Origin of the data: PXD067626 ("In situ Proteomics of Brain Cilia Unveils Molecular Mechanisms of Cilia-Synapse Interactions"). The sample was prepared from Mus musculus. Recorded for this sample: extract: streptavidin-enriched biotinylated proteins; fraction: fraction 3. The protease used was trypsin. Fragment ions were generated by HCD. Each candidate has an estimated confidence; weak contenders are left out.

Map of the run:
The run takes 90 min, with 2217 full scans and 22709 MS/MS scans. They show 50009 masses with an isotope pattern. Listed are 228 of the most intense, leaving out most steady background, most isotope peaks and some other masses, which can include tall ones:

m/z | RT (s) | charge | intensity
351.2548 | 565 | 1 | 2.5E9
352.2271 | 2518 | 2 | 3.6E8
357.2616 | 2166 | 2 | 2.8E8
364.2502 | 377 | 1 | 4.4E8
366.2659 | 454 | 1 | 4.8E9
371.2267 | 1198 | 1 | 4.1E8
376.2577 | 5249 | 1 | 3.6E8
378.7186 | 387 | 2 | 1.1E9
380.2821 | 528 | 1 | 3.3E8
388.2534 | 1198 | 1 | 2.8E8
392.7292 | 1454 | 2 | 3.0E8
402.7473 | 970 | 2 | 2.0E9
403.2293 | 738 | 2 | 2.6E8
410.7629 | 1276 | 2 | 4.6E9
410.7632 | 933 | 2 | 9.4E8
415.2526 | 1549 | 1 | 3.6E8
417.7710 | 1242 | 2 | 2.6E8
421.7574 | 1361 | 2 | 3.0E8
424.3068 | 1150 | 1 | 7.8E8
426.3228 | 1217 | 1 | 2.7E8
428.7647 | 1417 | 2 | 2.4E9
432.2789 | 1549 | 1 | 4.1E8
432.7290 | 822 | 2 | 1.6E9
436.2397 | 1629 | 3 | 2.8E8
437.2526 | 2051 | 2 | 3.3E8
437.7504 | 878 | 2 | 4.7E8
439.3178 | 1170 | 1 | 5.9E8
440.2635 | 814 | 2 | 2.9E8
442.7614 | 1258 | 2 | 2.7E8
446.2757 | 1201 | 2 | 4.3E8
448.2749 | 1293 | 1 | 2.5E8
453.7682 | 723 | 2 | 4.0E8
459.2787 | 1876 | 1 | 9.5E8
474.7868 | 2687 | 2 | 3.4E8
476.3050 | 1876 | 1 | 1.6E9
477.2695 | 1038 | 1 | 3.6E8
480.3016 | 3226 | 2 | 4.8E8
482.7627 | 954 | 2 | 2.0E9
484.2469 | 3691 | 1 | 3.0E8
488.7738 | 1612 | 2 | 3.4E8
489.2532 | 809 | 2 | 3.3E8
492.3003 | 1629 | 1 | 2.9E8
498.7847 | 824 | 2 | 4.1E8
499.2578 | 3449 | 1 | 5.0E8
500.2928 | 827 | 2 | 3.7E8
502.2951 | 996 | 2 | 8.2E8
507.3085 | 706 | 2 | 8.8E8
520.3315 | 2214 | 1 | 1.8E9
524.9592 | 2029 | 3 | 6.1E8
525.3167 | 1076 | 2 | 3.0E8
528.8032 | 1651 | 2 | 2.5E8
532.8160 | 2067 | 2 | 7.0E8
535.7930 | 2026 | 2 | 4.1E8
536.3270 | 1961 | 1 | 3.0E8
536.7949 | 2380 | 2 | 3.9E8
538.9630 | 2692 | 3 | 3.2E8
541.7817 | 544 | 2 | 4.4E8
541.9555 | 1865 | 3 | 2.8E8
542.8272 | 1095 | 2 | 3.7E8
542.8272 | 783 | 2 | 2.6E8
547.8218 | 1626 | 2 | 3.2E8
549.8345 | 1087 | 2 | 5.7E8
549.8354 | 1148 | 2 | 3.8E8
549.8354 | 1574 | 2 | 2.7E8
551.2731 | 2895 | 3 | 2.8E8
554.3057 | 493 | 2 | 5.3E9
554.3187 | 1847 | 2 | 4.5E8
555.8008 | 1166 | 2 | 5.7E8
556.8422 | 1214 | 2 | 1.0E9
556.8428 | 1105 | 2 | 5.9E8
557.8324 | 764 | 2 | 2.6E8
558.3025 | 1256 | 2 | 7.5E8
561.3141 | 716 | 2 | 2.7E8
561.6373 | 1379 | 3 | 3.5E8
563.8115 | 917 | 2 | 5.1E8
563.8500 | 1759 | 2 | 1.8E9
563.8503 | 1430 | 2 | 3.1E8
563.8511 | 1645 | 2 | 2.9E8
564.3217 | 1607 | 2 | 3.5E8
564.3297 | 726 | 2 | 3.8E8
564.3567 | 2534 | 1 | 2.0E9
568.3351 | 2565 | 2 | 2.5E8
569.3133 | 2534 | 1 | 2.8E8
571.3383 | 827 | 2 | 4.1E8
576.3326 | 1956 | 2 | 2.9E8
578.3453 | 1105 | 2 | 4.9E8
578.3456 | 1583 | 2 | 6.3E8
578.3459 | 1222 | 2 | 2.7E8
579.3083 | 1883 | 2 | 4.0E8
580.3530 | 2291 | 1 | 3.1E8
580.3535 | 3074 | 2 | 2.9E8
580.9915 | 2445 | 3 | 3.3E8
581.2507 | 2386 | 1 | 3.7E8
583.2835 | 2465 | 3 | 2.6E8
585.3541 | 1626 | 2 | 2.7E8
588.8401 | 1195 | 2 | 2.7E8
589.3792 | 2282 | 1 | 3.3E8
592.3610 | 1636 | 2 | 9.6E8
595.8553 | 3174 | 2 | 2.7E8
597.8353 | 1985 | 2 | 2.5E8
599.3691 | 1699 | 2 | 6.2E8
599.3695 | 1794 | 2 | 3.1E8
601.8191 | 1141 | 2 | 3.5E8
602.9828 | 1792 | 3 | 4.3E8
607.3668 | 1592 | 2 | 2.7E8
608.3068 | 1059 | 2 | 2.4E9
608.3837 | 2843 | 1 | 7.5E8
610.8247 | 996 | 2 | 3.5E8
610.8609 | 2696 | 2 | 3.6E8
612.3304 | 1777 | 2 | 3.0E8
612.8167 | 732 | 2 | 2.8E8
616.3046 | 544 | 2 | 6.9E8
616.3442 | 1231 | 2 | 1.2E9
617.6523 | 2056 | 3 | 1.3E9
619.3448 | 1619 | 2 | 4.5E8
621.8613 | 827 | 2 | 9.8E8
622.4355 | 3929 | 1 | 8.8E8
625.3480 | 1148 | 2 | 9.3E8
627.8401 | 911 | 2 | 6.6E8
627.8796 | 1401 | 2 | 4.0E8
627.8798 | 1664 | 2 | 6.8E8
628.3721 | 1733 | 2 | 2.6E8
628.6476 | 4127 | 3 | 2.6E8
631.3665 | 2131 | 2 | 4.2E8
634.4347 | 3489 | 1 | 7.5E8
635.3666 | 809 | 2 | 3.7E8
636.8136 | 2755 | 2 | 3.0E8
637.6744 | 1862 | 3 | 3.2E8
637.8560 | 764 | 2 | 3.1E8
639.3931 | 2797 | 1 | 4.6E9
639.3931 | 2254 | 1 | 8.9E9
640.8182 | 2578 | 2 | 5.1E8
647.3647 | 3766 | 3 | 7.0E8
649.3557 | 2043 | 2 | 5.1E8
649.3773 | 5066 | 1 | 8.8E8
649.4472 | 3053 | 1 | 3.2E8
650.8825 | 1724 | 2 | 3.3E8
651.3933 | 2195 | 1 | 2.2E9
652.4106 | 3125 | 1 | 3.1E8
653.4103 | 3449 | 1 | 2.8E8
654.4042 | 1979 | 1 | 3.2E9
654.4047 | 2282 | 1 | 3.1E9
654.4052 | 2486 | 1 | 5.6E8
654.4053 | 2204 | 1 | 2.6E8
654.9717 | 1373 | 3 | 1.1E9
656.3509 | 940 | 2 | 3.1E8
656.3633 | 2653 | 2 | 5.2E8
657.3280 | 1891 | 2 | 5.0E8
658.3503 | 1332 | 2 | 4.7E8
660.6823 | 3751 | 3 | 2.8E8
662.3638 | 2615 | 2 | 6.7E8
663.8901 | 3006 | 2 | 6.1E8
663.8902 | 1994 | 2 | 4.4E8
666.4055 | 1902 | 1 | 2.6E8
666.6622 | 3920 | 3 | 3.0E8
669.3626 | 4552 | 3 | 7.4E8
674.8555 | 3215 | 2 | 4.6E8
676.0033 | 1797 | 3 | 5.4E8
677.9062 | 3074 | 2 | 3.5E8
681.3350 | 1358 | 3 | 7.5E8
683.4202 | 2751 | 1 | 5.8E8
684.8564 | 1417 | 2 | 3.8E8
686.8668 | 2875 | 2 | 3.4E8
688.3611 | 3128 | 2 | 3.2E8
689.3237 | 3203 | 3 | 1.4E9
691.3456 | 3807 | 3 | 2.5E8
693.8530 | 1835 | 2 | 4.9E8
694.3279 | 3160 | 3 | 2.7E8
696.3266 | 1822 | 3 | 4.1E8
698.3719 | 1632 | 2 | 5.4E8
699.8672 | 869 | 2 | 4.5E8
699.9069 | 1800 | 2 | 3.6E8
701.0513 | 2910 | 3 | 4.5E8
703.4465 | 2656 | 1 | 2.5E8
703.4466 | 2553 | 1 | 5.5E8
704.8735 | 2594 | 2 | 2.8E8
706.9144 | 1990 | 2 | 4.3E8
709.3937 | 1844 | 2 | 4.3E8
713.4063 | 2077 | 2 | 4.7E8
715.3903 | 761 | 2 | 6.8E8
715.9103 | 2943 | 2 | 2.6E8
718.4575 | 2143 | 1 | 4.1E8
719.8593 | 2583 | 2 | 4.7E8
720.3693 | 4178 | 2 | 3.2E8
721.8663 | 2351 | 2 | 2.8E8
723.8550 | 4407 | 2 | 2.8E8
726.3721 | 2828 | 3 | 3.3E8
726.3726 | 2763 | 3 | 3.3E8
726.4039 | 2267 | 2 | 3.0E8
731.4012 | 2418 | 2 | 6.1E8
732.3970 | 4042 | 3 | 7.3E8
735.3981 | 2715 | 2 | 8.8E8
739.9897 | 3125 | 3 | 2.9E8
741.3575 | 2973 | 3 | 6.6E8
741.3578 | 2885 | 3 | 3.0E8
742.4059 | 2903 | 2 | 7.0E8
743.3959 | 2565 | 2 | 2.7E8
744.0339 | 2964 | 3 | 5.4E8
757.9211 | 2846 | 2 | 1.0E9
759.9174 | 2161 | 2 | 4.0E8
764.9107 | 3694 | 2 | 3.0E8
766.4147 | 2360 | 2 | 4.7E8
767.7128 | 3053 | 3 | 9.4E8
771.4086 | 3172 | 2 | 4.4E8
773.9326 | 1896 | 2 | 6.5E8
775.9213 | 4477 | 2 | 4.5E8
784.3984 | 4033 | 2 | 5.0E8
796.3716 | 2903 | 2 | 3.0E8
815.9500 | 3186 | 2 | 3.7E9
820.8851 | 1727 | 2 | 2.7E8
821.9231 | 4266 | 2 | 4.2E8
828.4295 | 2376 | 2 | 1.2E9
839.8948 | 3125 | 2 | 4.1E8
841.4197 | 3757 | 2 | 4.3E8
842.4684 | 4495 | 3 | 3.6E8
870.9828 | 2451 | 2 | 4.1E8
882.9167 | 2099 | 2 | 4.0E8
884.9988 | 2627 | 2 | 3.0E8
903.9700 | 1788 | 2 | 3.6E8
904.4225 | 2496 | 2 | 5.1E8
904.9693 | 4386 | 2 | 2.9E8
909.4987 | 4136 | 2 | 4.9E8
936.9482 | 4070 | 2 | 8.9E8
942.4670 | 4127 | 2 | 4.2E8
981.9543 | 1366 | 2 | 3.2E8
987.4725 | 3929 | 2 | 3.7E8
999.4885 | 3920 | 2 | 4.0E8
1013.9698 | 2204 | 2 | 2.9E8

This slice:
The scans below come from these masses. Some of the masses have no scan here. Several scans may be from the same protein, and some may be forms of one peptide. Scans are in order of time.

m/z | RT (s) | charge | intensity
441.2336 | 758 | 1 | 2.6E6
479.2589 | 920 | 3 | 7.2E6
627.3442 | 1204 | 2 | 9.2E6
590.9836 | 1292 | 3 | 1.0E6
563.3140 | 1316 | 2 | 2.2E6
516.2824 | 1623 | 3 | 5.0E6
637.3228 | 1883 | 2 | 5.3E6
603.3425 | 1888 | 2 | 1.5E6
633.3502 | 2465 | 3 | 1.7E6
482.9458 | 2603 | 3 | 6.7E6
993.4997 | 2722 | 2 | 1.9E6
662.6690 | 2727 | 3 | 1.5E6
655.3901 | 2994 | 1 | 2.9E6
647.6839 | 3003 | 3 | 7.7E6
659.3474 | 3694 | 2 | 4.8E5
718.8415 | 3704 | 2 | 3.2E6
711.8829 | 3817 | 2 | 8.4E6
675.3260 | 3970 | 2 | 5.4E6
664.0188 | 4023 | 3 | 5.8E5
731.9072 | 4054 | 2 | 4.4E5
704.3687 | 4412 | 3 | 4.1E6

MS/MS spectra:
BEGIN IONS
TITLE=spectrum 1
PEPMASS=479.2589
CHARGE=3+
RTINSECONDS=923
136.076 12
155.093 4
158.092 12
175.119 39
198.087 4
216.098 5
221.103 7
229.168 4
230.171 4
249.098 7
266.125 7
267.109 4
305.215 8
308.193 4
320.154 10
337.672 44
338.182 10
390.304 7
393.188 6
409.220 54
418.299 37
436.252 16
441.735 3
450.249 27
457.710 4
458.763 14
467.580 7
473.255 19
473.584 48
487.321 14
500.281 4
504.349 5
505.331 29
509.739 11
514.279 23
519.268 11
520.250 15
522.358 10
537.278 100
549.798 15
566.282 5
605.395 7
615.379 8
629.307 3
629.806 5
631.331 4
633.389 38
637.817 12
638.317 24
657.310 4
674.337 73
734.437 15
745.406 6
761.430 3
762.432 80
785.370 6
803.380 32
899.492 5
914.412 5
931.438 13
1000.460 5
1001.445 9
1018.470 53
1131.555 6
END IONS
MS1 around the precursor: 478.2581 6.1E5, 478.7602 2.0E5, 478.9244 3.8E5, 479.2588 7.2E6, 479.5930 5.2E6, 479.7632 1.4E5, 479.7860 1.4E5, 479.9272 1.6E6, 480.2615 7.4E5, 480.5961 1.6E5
Call: (tmtpro)-LSQEHQAYR (99%)
Source protein: Bis(5'-nucleosyl)-tetraphosphatase [asymmetrical] (Nudt2, P56380)
Interpreted peaks: 537.278 [y4], 762.432 [b4], 674.337 [y5], 409.220 [y3], 1018.470 [y8], 473.584 [precursor-17^3], 337.672 [y5^2], 175.119 [y1], 633.389 [b3], 418.299 [b1], 803.380 [y6], 505.331 [b2], 450.249 [b5^2], 514.279 [b6^2], 473.255 [precursor-18^3], 549.798 [b7^2], 520.250 [y4-17], 734.437 [a4], 487.321 [b2-18], 931.438 [y7], 136.076 [Y immonium], 158.092 [y1-17], 519.268 [y4-18], 509.739 [y8^2], 338.182 [y2], 1001.445 [y8-17], 615.379 [b3-18], 305.215 [intact tag], 266.125 [int HQ], 249.098 [int EH-18], 390.304 [a1], 605.395 [a3], 745.406 [b4-17], 393.188 [y6-18^2], 785.370 [y6-18], 899.492 [b5], 914.412 [y7-17], 216.098 [int SQ], 1000.460 [y8-18], 631.331 [b8^2], 457.710 [y7-17^2], 267.109 [int EH], 657.310 [y5-17], 198.087 [int SQ-18], 441.735 [b5-17^2]

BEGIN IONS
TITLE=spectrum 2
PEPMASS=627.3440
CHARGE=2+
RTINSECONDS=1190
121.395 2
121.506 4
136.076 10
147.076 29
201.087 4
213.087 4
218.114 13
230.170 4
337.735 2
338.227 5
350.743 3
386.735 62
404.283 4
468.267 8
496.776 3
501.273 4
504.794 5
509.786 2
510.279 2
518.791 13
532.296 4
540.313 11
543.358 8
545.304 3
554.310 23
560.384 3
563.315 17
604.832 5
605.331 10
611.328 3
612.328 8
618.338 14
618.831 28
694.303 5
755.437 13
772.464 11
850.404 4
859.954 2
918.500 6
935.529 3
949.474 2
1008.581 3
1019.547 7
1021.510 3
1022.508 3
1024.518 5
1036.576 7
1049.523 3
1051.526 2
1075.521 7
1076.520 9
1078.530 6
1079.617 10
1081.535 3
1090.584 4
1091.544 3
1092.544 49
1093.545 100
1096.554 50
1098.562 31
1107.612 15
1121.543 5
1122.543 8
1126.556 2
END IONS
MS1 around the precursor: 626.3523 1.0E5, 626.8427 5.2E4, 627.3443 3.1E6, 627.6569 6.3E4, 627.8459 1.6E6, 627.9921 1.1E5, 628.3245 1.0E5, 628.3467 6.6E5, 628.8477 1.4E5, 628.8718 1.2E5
Call: (tmtpro)-VRPDYTAQ (98%)
Source protein: Small ribosomal subunit protein mS34 (Mrps34, Q9JIK9)
Interpreted peaks: 386.735 [b4^2], 147.076 [y1], 618.831 [precursor-17^2], 554.310 [b7^2], 1107.612 [b7], 618.338 [precursor-18^2], 755.437 [b4-17], 218.114 [y2], 518.791 [b6^2], 772.464 [b4], 136.076 [Y immonium], 1079.617 [a7], 468.267 [b5^2], 543.358 [b2-17], 1036.576 [b6], 1019.547 [b6-17], 918.500 [b5-17], 694.303 [y6], 201.087 [y2-17], 404.283 [b1], 1090.584 [b7-17], 213.087 [int PD], 850.404 [y7], 1008.581 [a6], 560.384 [b2], 935.529 [b5], 545.304 [b7-18^2], 509.786 [b6-18^2], 510.279 [b6-17^2]

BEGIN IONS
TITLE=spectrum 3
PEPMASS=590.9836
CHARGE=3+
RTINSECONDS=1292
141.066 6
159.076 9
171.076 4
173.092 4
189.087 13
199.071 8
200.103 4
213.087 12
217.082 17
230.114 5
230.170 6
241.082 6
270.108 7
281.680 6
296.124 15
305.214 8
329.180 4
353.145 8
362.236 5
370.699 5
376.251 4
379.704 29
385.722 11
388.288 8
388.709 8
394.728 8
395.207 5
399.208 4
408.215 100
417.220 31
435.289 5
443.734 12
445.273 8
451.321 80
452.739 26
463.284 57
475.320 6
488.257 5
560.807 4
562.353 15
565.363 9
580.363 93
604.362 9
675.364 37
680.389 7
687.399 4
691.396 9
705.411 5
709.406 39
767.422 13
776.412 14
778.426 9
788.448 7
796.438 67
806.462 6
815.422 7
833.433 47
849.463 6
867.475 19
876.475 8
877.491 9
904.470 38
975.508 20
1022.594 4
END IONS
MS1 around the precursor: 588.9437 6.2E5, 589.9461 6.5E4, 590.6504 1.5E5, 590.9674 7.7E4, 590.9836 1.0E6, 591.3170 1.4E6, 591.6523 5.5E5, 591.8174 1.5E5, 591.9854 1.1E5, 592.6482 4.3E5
Call: (tmtpro)-GTPDTGAASEEK(tmtpro) (99%)
Source protein: Eukaryotic translation initiation factor 5B (Eif5b, Q05D44)
Interpreted peaks: 580.363 [y2], 451.321 [y1], 796.438 [y4], 463.284 [b2], 833.433 [b6], 709.406 [y3], 904.470 [b7], 675.364 [b4], 975.508 [b8], 867.475 [y5], 217.082 [int DT], 562.353 [y2-18], 776.412 [b5], 189.087 [int DT-28], 213.087 [int PD], 691.396 [y3-18], 159.076 [int TG], 778.426 [y4-18], 305.214 [intact tag], 445.273 [b2-18], 199.071 [int DT-18], 876.475 [a7], 815.422 [b6-18], 141.066 [int TG-18], 849.463 [y5-18], 281.680 [y2-18^2], 230.114 [int TGA], 362.236 [b1], 435.289 [a2], 200.103 [int GAA]

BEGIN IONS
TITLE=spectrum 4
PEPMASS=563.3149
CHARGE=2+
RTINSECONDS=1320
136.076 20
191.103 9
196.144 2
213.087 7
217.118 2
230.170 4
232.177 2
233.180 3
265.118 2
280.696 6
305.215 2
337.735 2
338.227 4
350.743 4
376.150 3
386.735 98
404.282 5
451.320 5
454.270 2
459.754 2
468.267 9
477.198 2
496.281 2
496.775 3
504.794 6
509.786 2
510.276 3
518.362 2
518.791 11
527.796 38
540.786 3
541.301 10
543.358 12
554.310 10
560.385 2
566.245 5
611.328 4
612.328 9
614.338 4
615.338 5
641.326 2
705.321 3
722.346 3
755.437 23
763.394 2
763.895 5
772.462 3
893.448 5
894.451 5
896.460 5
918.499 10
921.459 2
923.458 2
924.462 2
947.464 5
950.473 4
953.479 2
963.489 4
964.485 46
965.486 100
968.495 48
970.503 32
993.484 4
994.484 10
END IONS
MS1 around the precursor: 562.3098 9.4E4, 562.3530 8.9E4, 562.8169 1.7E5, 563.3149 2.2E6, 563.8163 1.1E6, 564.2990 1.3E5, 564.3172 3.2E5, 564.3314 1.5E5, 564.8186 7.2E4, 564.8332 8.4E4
Compared with scan 2, the neutral mass is about 128.06 Da lighter. The peaks in common include scan 2's b1, b2, b4, b4^2, b5^2 and b6^2. Moved by the same mass: that scan's y6 to 566.245 (y5 here), y7 to 722.346 (y6 here).
Call: (tmtpro)-VRPDYTA (95%)
Source protein: Small ribosomal subunit protein mS34 (Mrps34, Q9JIK9)
Interpreted peaks: 386.735 [b4^2], 755.437 [b4-17], 136.076 [Y immonium], 543.358 [b2-17], 518.791 [b6^2], 554.310 [precursor-18^2], 918.499 [b5-17], 191.103 [y2], 468.267 [b5^2], 566.245 [y5], 404.282 [b1], 705.321 [y6-17], 510.276 [b6-17^2], 722.346 [y6], 376.150 [int PDY], 772.462 [b4], 459.754 [b5-17^2], 560.385 [b2], 509.786 [b6-18^2], 477.198 [int PDYT], 305.215 [intact tag]

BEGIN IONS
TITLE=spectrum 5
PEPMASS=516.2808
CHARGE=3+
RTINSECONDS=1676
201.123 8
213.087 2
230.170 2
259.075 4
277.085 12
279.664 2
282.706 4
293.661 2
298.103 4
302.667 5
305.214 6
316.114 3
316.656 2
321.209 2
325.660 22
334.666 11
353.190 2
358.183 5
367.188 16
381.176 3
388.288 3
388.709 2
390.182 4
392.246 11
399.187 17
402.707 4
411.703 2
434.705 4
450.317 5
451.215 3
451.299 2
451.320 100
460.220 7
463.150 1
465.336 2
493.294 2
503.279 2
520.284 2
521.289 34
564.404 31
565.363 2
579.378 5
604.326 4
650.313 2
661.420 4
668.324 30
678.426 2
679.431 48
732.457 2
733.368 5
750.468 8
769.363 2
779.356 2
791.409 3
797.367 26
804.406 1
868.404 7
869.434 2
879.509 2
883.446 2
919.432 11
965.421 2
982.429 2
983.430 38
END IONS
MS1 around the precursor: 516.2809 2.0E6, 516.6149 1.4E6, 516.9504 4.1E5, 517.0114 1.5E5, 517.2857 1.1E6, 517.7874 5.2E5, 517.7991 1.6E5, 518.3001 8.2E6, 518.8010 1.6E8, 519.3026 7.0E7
Call: (tmtpro)-SEM(ox)EADIK(tmtpro) (99%)
Source protein: Protein PALS2 (Pals2, Q9JLB0)
Interpreted peaks: 451.320 [y1], 679.431 [y3], 983.430 [b6], 521.289 [b2], 564.404 [y2], 668.324 [b3], 797.367 [b4], 277.085 [int EM(ox)], 919.432 [b6-64], 392.246 [b1], 750.468 [y4], 868.404 [b5], 305.214 [intact tag], 733.368 [b4-64], 604.326 [b3-64], 259.075 [int EM(ox)-18], 298.103 [int EAD-18], 661.420 [y3-18], 282.706 [y2^2], 316.114 [int EAD], 879.509 [y5], 965.421 [b6-18], 503.279 [b2-18], 650.313 [b3-18], 493.294 [a2], 779.356 [b4-18], 732.457 [y4-18], 463.150 [int M(ox)EAD], 804.406 [b5-64]

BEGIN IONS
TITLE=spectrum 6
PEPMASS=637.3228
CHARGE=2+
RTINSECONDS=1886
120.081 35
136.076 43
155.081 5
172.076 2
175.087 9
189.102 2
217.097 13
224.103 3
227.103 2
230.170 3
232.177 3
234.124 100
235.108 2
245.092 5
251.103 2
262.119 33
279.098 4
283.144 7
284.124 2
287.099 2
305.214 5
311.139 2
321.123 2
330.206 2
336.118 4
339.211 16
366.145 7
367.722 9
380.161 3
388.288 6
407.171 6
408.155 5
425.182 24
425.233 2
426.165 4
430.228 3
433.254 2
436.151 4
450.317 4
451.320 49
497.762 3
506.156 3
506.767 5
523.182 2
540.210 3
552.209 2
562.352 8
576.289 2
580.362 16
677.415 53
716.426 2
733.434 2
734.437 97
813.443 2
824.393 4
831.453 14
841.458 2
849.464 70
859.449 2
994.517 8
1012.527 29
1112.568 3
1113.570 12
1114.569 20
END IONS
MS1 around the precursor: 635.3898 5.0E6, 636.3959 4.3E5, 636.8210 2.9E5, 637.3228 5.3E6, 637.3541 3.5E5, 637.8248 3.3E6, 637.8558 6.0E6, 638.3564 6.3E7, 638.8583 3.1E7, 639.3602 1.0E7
Call: NFYDGPEK(tmtpro) (99%)
Source protein: NADH dehydrogenase [ubiquinone] 1 beta subcomplex subunit 5, mitochondrial (Ndufb5, Q9CQH3)
Interpreted peaks: 234.124 [a2], 734.437 [y4], 849.464 [y5], 677.415 [y3], 451.320 [y1], 136.076 [Y immonium], 120.081 [F immonium], 262.119 [b2], 1012.527 [y6], 425.182 [b3], 580.362 [y2], 831.453 [y5-18], 367.722 [y4^2], 562.352 [y2-18], 994.517 [y6-18], 283.144 [int FY-28], 407.171 [b3-18], 506.767 [y6^2], 408.155 [b3-17], 245.092 [b2-17], 305.214 [intact tag], 155.081 [int GP], 279.098 [int YD], 426.165 [int FYD], 336.118 [int YDG], 497.762 [y6-18^2], 540.210 [b4], 227.103 [int PE], 716.426 [y4-18], 251.103 [int YD-28], 311.139 [int FY], 523.182 [b4-17], 284.124 [int GPE], 425.233 [y5^2]

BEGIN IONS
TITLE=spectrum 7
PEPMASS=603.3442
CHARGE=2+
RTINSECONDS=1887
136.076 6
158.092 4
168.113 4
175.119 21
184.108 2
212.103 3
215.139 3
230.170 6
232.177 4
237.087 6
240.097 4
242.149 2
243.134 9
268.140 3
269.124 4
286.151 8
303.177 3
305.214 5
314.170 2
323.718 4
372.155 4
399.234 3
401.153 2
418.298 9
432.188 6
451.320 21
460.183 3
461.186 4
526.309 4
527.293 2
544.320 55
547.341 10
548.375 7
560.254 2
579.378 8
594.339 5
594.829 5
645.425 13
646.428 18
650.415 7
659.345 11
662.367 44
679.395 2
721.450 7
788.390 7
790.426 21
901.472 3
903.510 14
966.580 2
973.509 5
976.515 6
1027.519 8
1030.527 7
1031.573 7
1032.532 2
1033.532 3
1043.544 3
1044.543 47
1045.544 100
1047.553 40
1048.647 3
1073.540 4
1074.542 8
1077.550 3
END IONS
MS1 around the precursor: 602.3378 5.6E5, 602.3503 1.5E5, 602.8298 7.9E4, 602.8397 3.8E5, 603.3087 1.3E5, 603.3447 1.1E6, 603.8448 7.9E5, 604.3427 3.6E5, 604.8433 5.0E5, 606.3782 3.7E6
Call: (tmtpro)-LEDQLQR (99%)
Source protein: Motile sperm domain-containing protein 2 (Mospd2, Q9CWP6)
Interpreted peaks: 544.320 [y4], 662.367 [b3], 790.426 [b4], 175.119 [y1], 903.510 [b5], 659.345 [y5], 547.341 [b2], 418.298 [b1], 286.151 [y2-17], 1031.573 [b6], 788.390 [y6], 594.339 [precursor-18^2], 594.829 [precursor-17^2], 305.214 [intact tag], 158.092 [y1-17], 526.309 [y4-18], 303.177 [y2], 399.234 [y3-17], 527.293 [y4-17]

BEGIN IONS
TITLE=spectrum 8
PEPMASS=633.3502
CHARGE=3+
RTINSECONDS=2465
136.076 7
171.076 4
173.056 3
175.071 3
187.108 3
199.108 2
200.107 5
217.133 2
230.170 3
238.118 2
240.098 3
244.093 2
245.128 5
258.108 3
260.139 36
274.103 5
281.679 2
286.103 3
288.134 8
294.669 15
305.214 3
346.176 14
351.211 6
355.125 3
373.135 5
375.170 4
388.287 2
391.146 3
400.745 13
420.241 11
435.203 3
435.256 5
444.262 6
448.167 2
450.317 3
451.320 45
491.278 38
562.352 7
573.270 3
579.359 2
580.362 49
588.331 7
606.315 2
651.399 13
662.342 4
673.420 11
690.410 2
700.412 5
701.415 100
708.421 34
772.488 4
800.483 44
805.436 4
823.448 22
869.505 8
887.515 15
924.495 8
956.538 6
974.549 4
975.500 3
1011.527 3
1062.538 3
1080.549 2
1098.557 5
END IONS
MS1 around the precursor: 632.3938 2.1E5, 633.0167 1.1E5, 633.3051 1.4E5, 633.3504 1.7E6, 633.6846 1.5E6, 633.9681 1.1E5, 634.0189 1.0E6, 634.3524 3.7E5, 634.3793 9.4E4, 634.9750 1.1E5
Call: (tmtpro)-DAPIVSSTDGAEK(tmtpro) (99%)
Source protein: Solute carrier family 25 member 33 (Slc25a33, Q3TZX3)
Interpreted peaks: 701.415 [b4], 580.362 [y2], 451.320 [y1], 800.483 [b5], 491.278 [b2], 708.421 [y4], 823.448 [y5], 887.515 [b6], 651.399 [y3], 420.241 [b1], 673.420 [a4], 924.495 [y6], 869.505 [b6-18], 562.352 [y2-18], 588.331 [b3], 956.538 [b7-18], 1098.557 [y8], 274.103 [int TDG], 373.135 [int DGAE], 974.549 [b7], 805.436 [y5-18], 772.488 [a5], 1011.527 [y7], 258.108 [int GAE], 391.146 [int SSTD], 175.071 [int SS], 240.098 [int GAE-18], 305.214 [intact tag], 187.108 [int VS], 173.056 [int DG], 244.093 [int DGA], 1080.549 [y8-18], 690.410 [y4-18], 281.679 [y2-18^2]

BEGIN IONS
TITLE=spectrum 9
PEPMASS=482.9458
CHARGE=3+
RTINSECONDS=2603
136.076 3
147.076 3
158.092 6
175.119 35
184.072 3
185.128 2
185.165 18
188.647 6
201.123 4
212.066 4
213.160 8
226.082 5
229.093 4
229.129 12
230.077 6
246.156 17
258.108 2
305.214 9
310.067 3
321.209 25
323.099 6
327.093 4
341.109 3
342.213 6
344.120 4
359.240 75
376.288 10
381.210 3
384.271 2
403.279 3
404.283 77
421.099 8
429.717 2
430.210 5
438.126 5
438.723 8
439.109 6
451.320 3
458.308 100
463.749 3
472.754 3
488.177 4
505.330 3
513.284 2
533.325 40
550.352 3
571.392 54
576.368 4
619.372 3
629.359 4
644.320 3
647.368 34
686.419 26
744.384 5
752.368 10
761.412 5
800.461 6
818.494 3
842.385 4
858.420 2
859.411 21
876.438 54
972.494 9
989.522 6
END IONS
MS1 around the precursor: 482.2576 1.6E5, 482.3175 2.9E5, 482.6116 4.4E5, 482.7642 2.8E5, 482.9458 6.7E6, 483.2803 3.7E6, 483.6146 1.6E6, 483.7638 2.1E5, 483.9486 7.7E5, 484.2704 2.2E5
Call: (tmtpro)-VENNDLVIAR (99%)
Source protein: Protein PALS2 (Pals2, Q9JLB0)
Interpreted peaks: 458.308 [y4], 404.283 [b1], 359.240 [y3], 876.438 [b5], 571.392 [y5], 533.325 [b2], 175.119 [y1], 647.368 [b3], 686.419 [y6], 859.411 [b5-17], 185.165 [int LV-28], 246.156 [y2], 229.129 [y2-17], 376.288 [a1], 305.214 [intact tag], 972.494 [b6-17], 213.160 [int LV], 800.461 [y7], 989.522 [b6], 158.092 [y1-17], 342.213 [y3-17], 230.077 [int ND], 744.384 [b4-17], 761.412 [b4], 629.359 [b3-18], 344.120 [int NND], 229.093 [int NN], 505.330 [a2], 619.372 [a3], 858.420 [b5-18], 185.128 [int IA]

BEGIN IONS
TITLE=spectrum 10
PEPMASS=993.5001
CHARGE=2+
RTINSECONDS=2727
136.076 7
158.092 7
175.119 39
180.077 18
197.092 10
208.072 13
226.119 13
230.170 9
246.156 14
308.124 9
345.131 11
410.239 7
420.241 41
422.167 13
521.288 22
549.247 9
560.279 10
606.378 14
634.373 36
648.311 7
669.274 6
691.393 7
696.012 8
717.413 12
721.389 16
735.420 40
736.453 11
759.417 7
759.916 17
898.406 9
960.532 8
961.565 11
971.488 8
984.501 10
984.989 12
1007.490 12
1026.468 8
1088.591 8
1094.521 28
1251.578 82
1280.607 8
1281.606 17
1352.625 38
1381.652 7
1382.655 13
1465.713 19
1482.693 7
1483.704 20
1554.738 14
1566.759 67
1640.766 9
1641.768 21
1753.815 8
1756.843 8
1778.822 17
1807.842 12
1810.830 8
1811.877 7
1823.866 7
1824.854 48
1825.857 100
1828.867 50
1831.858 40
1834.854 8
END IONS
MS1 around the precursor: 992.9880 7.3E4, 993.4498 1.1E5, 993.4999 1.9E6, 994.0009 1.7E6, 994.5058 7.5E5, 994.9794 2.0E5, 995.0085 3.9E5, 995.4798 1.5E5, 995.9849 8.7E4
Call: (tmtpro)-DTITPQQSYVNMER (99%)
Source protein: Protein PALS2 (Pals2, Q9JLB0)
Interpreted peaks: 1251.578 [y10], 1566.759 [y13], 420.241 [b1], 735.420 [b4], 175.119 [y1], 1352.625 [y11], 634.373 [b3], 521.288 [b2], 1465.713 [y12], 606.378 [a3], 226.119 [int PQ], 717.413 [b4-18], 984.989 [precursor-17^2], 984.501 [precursor-18^2], 898.406 [y7], 549.247 [y4], 960.532 [b6], 1026.468 [y8], 1088.591 [b7], 136.076 [Y immonium], 158.092 [y1-17], 648.311 [y5], 1811.877 [b13]

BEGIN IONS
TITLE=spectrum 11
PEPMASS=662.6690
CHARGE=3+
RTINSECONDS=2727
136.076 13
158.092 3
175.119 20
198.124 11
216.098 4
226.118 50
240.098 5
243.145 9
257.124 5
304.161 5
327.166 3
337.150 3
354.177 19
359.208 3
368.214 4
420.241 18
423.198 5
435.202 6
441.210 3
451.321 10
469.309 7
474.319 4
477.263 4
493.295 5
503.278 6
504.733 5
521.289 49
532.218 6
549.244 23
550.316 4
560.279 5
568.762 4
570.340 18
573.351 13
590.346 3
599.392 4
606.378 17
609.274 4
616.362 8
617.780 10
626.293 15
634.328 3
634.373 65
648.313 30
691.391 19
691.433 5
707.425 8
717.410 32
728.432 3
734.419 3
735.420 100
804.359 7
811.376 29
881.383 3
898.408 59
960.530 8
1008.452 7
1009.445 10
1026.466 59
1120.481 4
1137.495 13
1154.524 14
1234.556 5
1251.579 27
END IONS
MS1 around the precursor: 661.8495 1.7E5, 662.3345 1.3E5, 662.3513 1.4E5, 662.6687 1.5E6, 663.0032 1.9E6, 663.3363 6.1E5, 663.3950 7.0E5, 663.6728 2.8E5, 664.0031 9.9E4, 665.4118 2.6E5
Same neutral mass as scan 10, at another charge and at about the same time. Shared peaks include scan 10's b4, b6, y1, y4, y5, y7, y8 and y10.
Call: (tmtpro)-DTITPQQSYVNMER (99%)
Source protein: Protein PALS2 (Pals2, Q9JLB0)
Interpreted peaks: 735.420 [b4], 634.373 [b3], 1026.466 [y8], 898.408 [y7], 226.118 [int PQ], 521.289 [b2], 717.410 [b4-18], 648.313 [y5], 811.376 [y6], 1251.579 [y10], 549.244 [y4], 175.119 [y1], 354.177 [int PQQ], 420.241 [b1], 606.378 [a3], 626.293 [y10^2], 1154.524 [y9], 136.076 [Y immonium], 1137.495 [y9-17], 198.124 [int PQ-28], 1009.445 [y8-17], 617.780 [y10-17^2], 960.530 [b6], 616.362 [b3-18], 707.425 [a4], 1008.452 [y8-18], 503.278 [b2-18], 435.202 [y3], 532.218 [y4-17], 304.161 [y2], 493.295 [a2], 504.733 [y8-18^2], 1234.556 [y10-17], 257.124 [int QQ], 568.762 [y9-18^2], 216.098 [int QS], 158.092 [y1-17], 441.210 [int PQQS], 881.383 [y7-17], 327.166 [int TPQ]

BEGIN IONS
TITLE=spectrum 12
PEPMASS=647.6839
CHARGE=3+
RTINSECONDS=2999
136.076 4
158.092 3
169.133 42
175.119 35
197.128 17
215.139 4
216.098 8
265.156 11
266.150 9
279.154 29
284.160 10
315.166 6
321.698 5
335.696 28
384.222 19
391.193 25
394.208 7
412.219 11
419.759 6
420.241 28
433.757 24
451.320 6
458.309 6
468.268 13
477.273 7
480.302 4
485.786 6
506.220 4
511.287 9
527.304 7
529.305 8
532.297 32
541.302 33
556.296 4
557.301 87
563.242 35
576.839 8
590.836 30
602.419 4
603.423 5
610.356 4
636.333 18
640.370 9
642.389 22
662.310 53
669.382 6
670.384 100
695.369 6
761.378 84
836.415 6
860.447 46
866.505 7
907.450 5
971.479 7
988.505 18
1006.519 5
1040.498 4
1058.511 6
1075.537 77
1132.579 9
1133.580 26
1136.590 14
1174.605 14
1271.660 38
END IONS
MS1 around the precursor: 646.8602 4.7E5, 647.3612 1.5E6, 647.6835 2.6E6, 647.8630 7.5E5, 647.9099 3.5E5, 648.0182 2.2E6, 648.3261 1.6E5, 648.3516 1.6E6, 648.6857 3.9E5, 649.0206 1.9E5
Call: (tmtpro)-DHLPVSQVVVGDTDR (99%)
Source protein: Contactin-associated protein-like 2 (Cntnap2, Q9CPW0)
Interpreted peaks: 670.384 [b3], 557.301 [b2], 761.378 [y7], 1075.537 [y10], 662.310 [y6], 860.447 [y8], 169.133 [int PV-28], 1271.660 [y12], 175.119 [y1], 563.242 [y5], 541.302 [b7^2], 532.297 [b7-18^2], 590.836 [b8^2], 279.154 [b2^2], 335.696 [b3^2], 420.241 [b1], 391.193 [y3], 433.757 [b5^2], 642.389 [a3], 384.222 [b4^2], 636.333 [y12^2], 988.505 [y9], 197.128 [int PV], 1174.605 [y11], 468.268 [b6-18^2], 412.219 [int PVSQ], 284.160 [int PVS], 266.150 [int PVS-18], 640.370 [b9^2], 511.287 [int PVSQV], 216.098 [int SQ], 529.305 [a2], 866.505 [b5], 477.273 [b6^2], 971.479 [y9-17], 315.166 [int VSQ], 1058.511 [y10-17], 610.356 [int PVSQVV], 506.220 [y4], 158.092 [y1-17]

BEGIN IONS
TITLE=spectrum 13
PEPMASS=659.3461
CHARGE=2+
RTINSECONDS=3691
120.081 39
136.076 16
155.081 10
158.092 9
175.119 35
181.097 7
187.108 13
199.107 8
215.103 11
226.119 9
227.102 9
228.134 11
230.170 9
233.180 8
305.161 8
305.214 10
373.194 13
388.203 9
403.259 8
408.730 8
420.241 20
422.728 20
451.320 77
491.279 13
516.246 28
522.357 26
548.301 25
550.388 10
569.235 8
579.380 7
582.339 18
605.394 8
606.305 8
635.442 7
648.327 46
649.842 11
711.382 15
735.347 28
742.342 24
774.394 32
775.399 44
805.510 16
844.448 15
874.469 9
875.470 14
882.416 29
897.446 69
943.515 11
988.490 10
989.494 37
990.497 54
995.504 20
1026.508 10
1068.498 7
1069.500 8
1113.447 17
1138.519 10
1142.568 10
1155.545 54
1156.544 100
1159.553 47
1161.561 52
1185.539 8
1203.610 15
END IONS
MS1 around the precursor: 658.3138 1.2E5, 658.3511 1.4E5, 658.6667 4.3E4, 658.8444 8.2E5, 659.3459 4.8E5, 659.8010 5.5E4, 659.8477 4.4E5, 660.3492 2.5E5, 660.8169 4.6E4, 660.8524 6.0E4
Call: (tmtpro)-DGEEFLFR picked at isotope +1 (99%)
Source protein: TBC1 domain family member 12 (Tbc1d12, Q6A039) (or a close relative)
Interpreted peaks: 897.446 [y7], 120.081 [F immonium], 175.119 [y1], 882.416 [b5], 735.347 [b4], 995.504 [b6], 420.241 [b1], 582.339 [y4], 711.382 [y5], 649.842 [precursor-18^2], 305.214 [intact tag], 1142.568 [b7], 158.092 [y1-17], 606.305 [b3], 305.161 [y2-17]

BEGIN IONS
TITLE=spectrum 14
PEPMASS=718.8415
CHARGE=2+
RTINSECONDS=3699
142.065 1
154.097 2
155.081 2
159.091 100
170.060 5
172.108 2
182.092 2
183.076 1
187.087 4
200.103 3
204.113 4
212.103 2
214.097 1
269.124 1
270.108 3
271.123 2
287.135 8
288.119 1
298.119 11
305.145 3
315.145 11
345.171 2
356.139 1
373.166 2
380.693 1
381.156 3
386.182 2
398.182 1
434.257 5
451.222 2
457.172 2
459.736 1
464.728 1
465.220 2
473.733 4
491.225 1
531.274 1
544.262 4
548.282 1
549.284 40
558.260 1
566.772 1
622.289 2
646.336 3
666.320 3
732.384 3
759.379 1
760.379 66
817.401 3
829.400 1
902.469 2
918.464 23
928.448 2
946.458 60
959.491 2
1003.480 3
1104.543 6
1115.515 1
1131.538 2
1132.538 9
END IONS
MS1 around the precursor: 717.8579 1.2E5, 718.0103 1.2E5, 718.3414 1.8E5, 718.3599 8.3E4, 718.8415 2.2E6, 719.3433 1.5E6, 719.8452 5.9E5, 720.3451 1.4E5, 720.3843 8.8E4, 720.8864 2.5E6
Call: (tmtpro)-EDPNWWQAS (99%)
Source protein: Protein PALS2 (Pals2, Q9JLB0)
Interpreted peaks: 159.091 [W immonium], 760.379 [b4], 946.458 [b5], 549.284 [b2], 918.464 [a5], 315.145 [int WQ], 1132.538 [b6], 287.135 [y3-18], 1104.543 [a6], 434.257 [b1], 732.384 [a4], 200.103 [int QA], 646.336 [b3], 305.145 [y3], 212.103 [int PN], 386.182 [int WQA], 373.166 [int WW], 172.108 [int QA-28], 928.448 [b5-18], 345.171 [int WW-28], 288.119 [y3-17], 398.182 [int PNW], 1115.515 [b6-17], 491.225 [y4], 531.274 [b2-18]

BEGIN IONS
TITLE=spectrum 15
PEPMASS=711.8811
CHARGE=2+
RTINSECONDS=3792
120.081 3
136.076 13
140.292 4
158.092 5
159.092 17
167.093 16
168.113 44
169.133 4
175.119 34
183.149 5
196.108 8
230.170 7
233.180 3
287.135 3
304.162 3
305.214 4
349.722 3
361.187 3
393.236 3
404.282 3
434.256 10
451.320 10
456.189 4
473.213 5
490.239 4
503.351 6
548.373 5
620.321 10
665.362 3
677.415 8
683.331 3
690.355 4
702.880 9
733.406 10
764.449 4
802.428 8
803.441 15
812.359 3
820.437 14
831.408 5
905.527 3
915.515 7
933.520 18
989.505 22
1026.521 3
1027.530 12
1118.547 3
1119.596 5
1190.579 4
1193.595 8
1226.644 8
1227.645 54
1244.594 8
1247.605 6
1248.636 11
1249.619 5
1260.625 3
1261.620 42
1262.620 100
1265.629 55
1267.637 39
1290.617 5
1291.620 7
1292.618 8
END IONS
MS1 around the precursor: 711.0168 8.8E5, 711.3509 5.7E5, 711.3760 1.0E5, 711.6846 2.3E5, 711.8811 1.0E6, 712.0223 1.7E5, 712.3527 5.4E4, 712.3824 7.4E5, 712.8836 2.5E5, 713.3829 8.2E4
Call: (tmtpro)-EGELSLWER (99%)
Source protein: Dehydrodolichyl diphosphate synthase complex subunit Dhdds (Dhdds, Q99KU1)
Interpreted peaks: 175.119 [y1], 989.505 [y8], 933.520 [b6], 159.092 [W immonium], 803.441 [y6], 820.437 [b5], 1248.636 [b8], 620.321 [b3], 733.406 [b4], 434.256 [b1], 702.880 [precursor-18^2], 802.428 [b5-18], 915.515 [b6-18], 1119.596 [b7], 158.092 [y1-17], 473.213 [y3-17], 305.214 [intact tag], 490.239 [y3], 690.355 [y5], 905.527 [a6], 304.162 [y2], 287.135 [y2-17]

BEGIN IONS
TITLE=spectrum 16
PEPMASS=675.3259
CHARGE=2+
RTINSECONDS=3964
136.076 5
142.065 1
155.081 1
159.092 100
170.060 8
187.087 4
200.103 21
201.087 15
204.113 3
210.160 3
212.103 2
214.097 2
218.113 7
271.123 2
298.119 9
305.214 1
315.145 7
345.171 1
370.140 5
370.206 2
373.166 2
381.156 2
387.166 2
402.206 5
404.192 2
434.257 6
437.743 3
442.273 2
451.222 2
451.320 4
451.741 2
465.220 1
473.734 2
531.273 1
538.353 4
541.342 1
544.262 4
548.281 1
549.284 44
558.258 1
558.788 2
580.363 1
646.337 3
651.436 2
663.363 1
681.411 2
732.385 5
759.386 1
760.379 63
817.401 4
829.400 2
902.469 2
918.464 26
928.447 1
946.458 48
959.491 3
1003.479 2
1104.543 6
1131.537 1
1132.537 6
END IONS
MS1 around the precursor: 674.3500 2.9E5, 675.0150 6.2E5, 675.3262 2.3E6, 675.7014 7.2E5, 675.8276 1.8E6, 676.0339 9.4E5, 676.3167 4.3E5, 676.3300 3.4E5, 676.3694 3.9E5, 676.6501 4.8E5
Relative to scan 14, this peptide measures about 87.03 Da lighter. Recurring here: scan 14's b1, b2, b3, b4, b5 and b6. Moved by the same mass: that scan's y3 to 218.113 (y2 here), y4 to 404.192 (y3 here).
Call: (tmtpro)-EDPNWWQA (99%)
Source protein: Protein PALS2 (Pals2, Q9JLB0) (or a close relative)
Interpreted peaks: 159.092 [W immonium], 760.379 [b4], 946.458 [b5], 549.284 [b2], 918.464 [a5], 200.103 [y2-18], 201.087 [y2-17], 218.113 [y2], 315.145 [int WQ], 1132.537 [b6], 1104.543 [a6], 434.257 [b1], 732.385 [a4], 646.337 [b3], 212.103 [int PN], 404.192 [y3], 373.166 [int WW], 387.166 [y3-17], 531.273 [b2-18], 345.171 [int WW-28], 928.447 [b5-18], 305.214 [intact tag]

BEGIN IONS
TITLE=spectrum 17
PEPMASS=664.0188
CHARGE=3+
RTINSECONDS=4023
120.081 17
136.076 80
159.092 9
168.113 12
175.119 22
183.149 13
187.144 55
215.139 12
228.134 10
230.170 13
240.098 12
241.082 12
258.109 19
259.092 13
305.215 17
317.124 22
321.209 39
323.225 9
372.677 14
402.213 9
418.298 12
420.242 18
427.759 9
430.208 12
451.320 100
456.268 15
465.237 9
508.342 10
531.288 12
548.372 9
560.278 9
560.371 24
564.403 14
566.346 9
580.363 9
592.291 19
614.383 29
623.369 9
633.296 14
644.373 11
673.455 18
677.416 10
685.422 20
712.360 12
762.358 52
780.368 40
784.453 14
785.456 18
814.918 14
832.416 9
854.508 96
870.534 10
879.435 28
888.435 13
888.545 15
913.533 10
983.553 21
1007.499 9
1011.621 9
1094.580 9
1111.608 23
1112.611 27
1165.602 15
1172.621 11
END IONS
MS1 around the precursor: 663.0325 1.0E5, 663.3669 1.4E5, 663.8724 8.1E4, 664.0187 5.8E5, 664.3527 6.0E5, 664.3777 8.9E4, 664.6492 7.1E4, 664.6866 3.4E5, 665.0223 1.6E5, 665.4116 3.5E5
Call: (tmtpro)-N(deam)GDTSVQEPLLNLER (99%)
Source protein: Small ribosomal subunit protein mS34 (Mrps34, Q9JIK9)
Interpreted peaks: 854.508 [y7], 762.358 [b5-18], 780.368 [b5], 879.435 [b6], 1112.611 [y9 M+1], 1111.608 [y9], 175.119 [y1], 983.553 [y8], 592.291 [b3], 420.242 [b1], 305.215 [intact tag], 531.288 [y4], 644.373 [y5], 1094.580 [y9-17], 427.759 [y7^2], 1007.499 [b7]

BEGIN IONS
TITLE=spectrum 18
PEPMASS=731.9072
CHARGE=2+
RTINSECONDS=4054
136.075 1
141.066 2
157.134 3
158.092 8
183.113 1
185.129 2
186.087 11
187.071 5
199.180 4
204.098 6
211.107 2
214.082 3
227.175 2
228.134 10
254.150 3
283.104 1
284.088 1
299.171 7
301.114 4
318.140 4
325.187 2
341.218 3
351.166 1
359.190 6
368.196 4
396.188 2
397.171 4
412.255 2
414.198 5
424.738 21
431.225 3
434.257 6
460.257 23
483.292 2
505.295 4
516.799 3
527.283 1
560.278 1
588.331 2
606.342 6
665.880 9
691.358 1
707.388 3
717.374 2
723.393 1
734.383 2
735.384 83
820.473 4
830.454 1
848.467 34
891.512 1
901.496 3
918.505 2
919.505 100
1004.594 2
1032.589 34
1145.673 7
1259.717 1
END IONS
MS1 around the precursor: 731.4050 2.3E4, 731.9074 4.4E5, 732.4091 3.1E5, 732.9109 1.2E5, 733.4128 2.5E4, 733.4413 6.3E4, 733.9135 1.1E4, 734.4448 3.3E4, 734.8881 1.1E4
Call: (tmtpro)-EATEIAILNAN (99%)
Source protein: Glycine dehydrogenase (decarboxylating), mitochondrial (Gldc, Q91W43)
Interpreted peaks: 919.505 [b6], 735.384 [b4], 1032.589 [b7], 848.467 [b5], 186.087 [y2-18], 228.134 [int LN], 299.171 [int LNA], 1145.673 [b8], 434.257 [b1], 204.098 [y2], 606.342 [b3], 414.198 [y4-17], 187.071 [y2-17], 301.114 [y3-17], 318.140 [y3], 820.473 [a5], 505.295 [b2], 199.180 [int IL-28], 431.225 [y4], 707.388 [a4], 341.218 [int ILN], 157.134 [int IA-28], 901.496 [b6-18], 717.374 [b4-18], 588.331 [b3-18], 227.175 [int IL], 1004.594 [a7], 185.129 [int IA], 412.255 [int AILN], 723.393 [precursor-17^2], 830.454 [b5-18], 891.512 [a6], 1259.717 [b9], 527.283 [y5-17]

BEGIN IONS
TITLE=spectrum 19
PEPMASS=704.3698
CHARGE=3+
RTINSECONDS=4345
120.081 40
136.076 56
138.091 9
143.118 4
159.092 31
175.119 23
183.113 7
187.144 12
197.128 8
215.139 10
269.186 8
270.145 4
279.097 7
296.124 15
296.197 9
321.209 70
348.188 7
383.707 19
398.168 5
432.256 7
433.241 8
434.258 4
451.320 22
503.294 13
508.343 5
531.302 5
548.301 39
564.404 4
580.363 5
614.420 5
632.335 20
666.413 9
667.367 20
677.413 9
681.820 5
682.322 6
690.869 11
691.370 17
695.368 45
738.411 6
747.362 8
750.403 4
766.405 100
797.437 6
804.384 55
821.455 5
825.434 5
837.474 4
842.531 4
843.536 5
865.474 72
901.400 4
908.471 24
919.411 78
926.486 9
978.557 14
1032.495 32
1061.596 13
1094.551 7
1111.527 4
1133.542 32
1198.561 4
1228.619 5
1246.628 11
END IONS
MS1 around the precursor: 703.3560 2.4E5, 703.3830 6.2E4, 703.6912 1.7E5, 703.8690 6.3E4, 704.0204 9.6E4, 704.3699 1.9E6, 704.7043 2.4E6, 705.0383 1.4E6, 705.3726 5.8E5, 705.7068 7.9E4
Call: (tmtpro)-ENFAVLTIDGDEASAVR (99%)
Source protein: Contactin-associated protein-like 2 (Cntnap2, Q9CPW0)
Interpreted peaks: 766.405 [b4], 919.411 [y9], 865.474 [b5], 804.384 [y8], 695.368 [b3], 120.081 [F immonium], 548.301 [b2], 1032.495 [y10], 1133.542 [y11], 175.119 [y1], 667.367 [a3], 632.335 [y6], 978.557 [b6], 1061.596 [b7-18], 503.294 [y5], 187.144 [int LT-28], 1246.628 [y12], 215.139 [int LT], 197.128 [int LT-18], 747.362 [y7], 432.256 [y4], 738.411 [a4], 1228.619 [y12-18], 434.258 [b1], 837.474 [a5], 901.400 [y9-18]

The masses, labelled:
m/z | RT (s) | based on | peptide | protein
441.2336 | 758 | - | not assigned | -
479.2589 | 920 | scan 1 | (tmtpro)-LSQEHQAYR | Nudt2
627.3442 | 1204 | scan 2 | (tmtpro)-VRPDYTAQ | Mrps34
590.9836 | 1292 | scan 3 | (tmtpro)-GTPDTGAASEEK(tmtpro) | Eif5b
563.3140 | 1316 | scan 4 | (tmtpro)-VRPDYTA | Mrps34
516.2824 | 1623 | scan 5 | (tmtpro)-SEM(ox)EADIK(tmtpro) | Pals2
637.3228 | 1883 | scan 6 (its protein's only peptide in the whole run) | NFYDGPEK(tmtpro) | Ndufb5 (rests on one peptide)
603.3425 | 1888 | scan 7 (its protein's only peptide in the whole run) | (tmtpro)-LEDQLQR | Mospd2 (rests on one peptide)
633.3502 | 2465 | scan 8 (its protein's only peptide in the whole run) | (tmtpro)-DAPIVSSTDGAEK(tmtpro) | Slc25a33 (rests on one peptide)
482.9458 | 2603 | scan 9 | (tmtpro)-VENNDLVIAR | Pals2
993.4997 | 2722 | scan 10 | (tmtpro)-DTITPQQSYVNMER | Pals2
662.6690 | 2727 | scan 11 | (tmtpro)-DTITPQQSYVNMER | Pals2
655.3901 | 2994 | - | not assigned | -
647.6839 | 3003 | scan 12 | (tmtpro)-DHLPVSQVVVGDTDR | Cntnap2
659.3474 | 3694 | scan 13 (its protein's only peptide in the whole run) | (tmtpro)-DGEEFLFR picked at isotope +1 | Tbc1d12 (or a close relative) (rests on one peptide)
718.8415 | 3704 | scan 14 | (tmtpro)-EDPNWWQAS | Pals2
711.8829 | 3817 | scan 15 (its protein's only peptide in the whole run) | (tmtpro)-EGELSLWER | Dhdds (rests on one peptide)
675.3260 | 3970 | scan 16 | (tmtpro)-EDPNWWQA | Pals2 (or a close relative)
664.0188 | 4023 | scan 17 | (tmtpro)-N(deam)GDTSVQEPLLNLER | Mrps34
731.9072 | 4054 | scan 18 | (tmtpro)-EATEIAILNAN | Gldc
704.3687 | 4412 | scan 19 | (tmtpro)-ENFAVLTIDGDEASAVR | Cntnap2

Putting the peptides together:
- Scans 2, 4 and 17: 3 peptides of Small ribosomal subunit protein mS34 (Mrps34, Q9JIK9). These scans cover residues 100-107 and 181-195 of its 218 residues.
- Scans 5, 9, 10, 11, 14 and 16: 5 peptides of Protein PALS2 (Pals2, Q9JLB0). These scans cover residues 146-155, 210-223, 268-276 and 406-413 of its 553 residues. 1 of the peptides could also come from a close relative.
- Scans 12 and 19: 2 peptides of Contactin-associated protein-like 2 (Cntnap2, Q9CPW0). These scans cover residues 467-483 and 763-777 of its 1332 residues.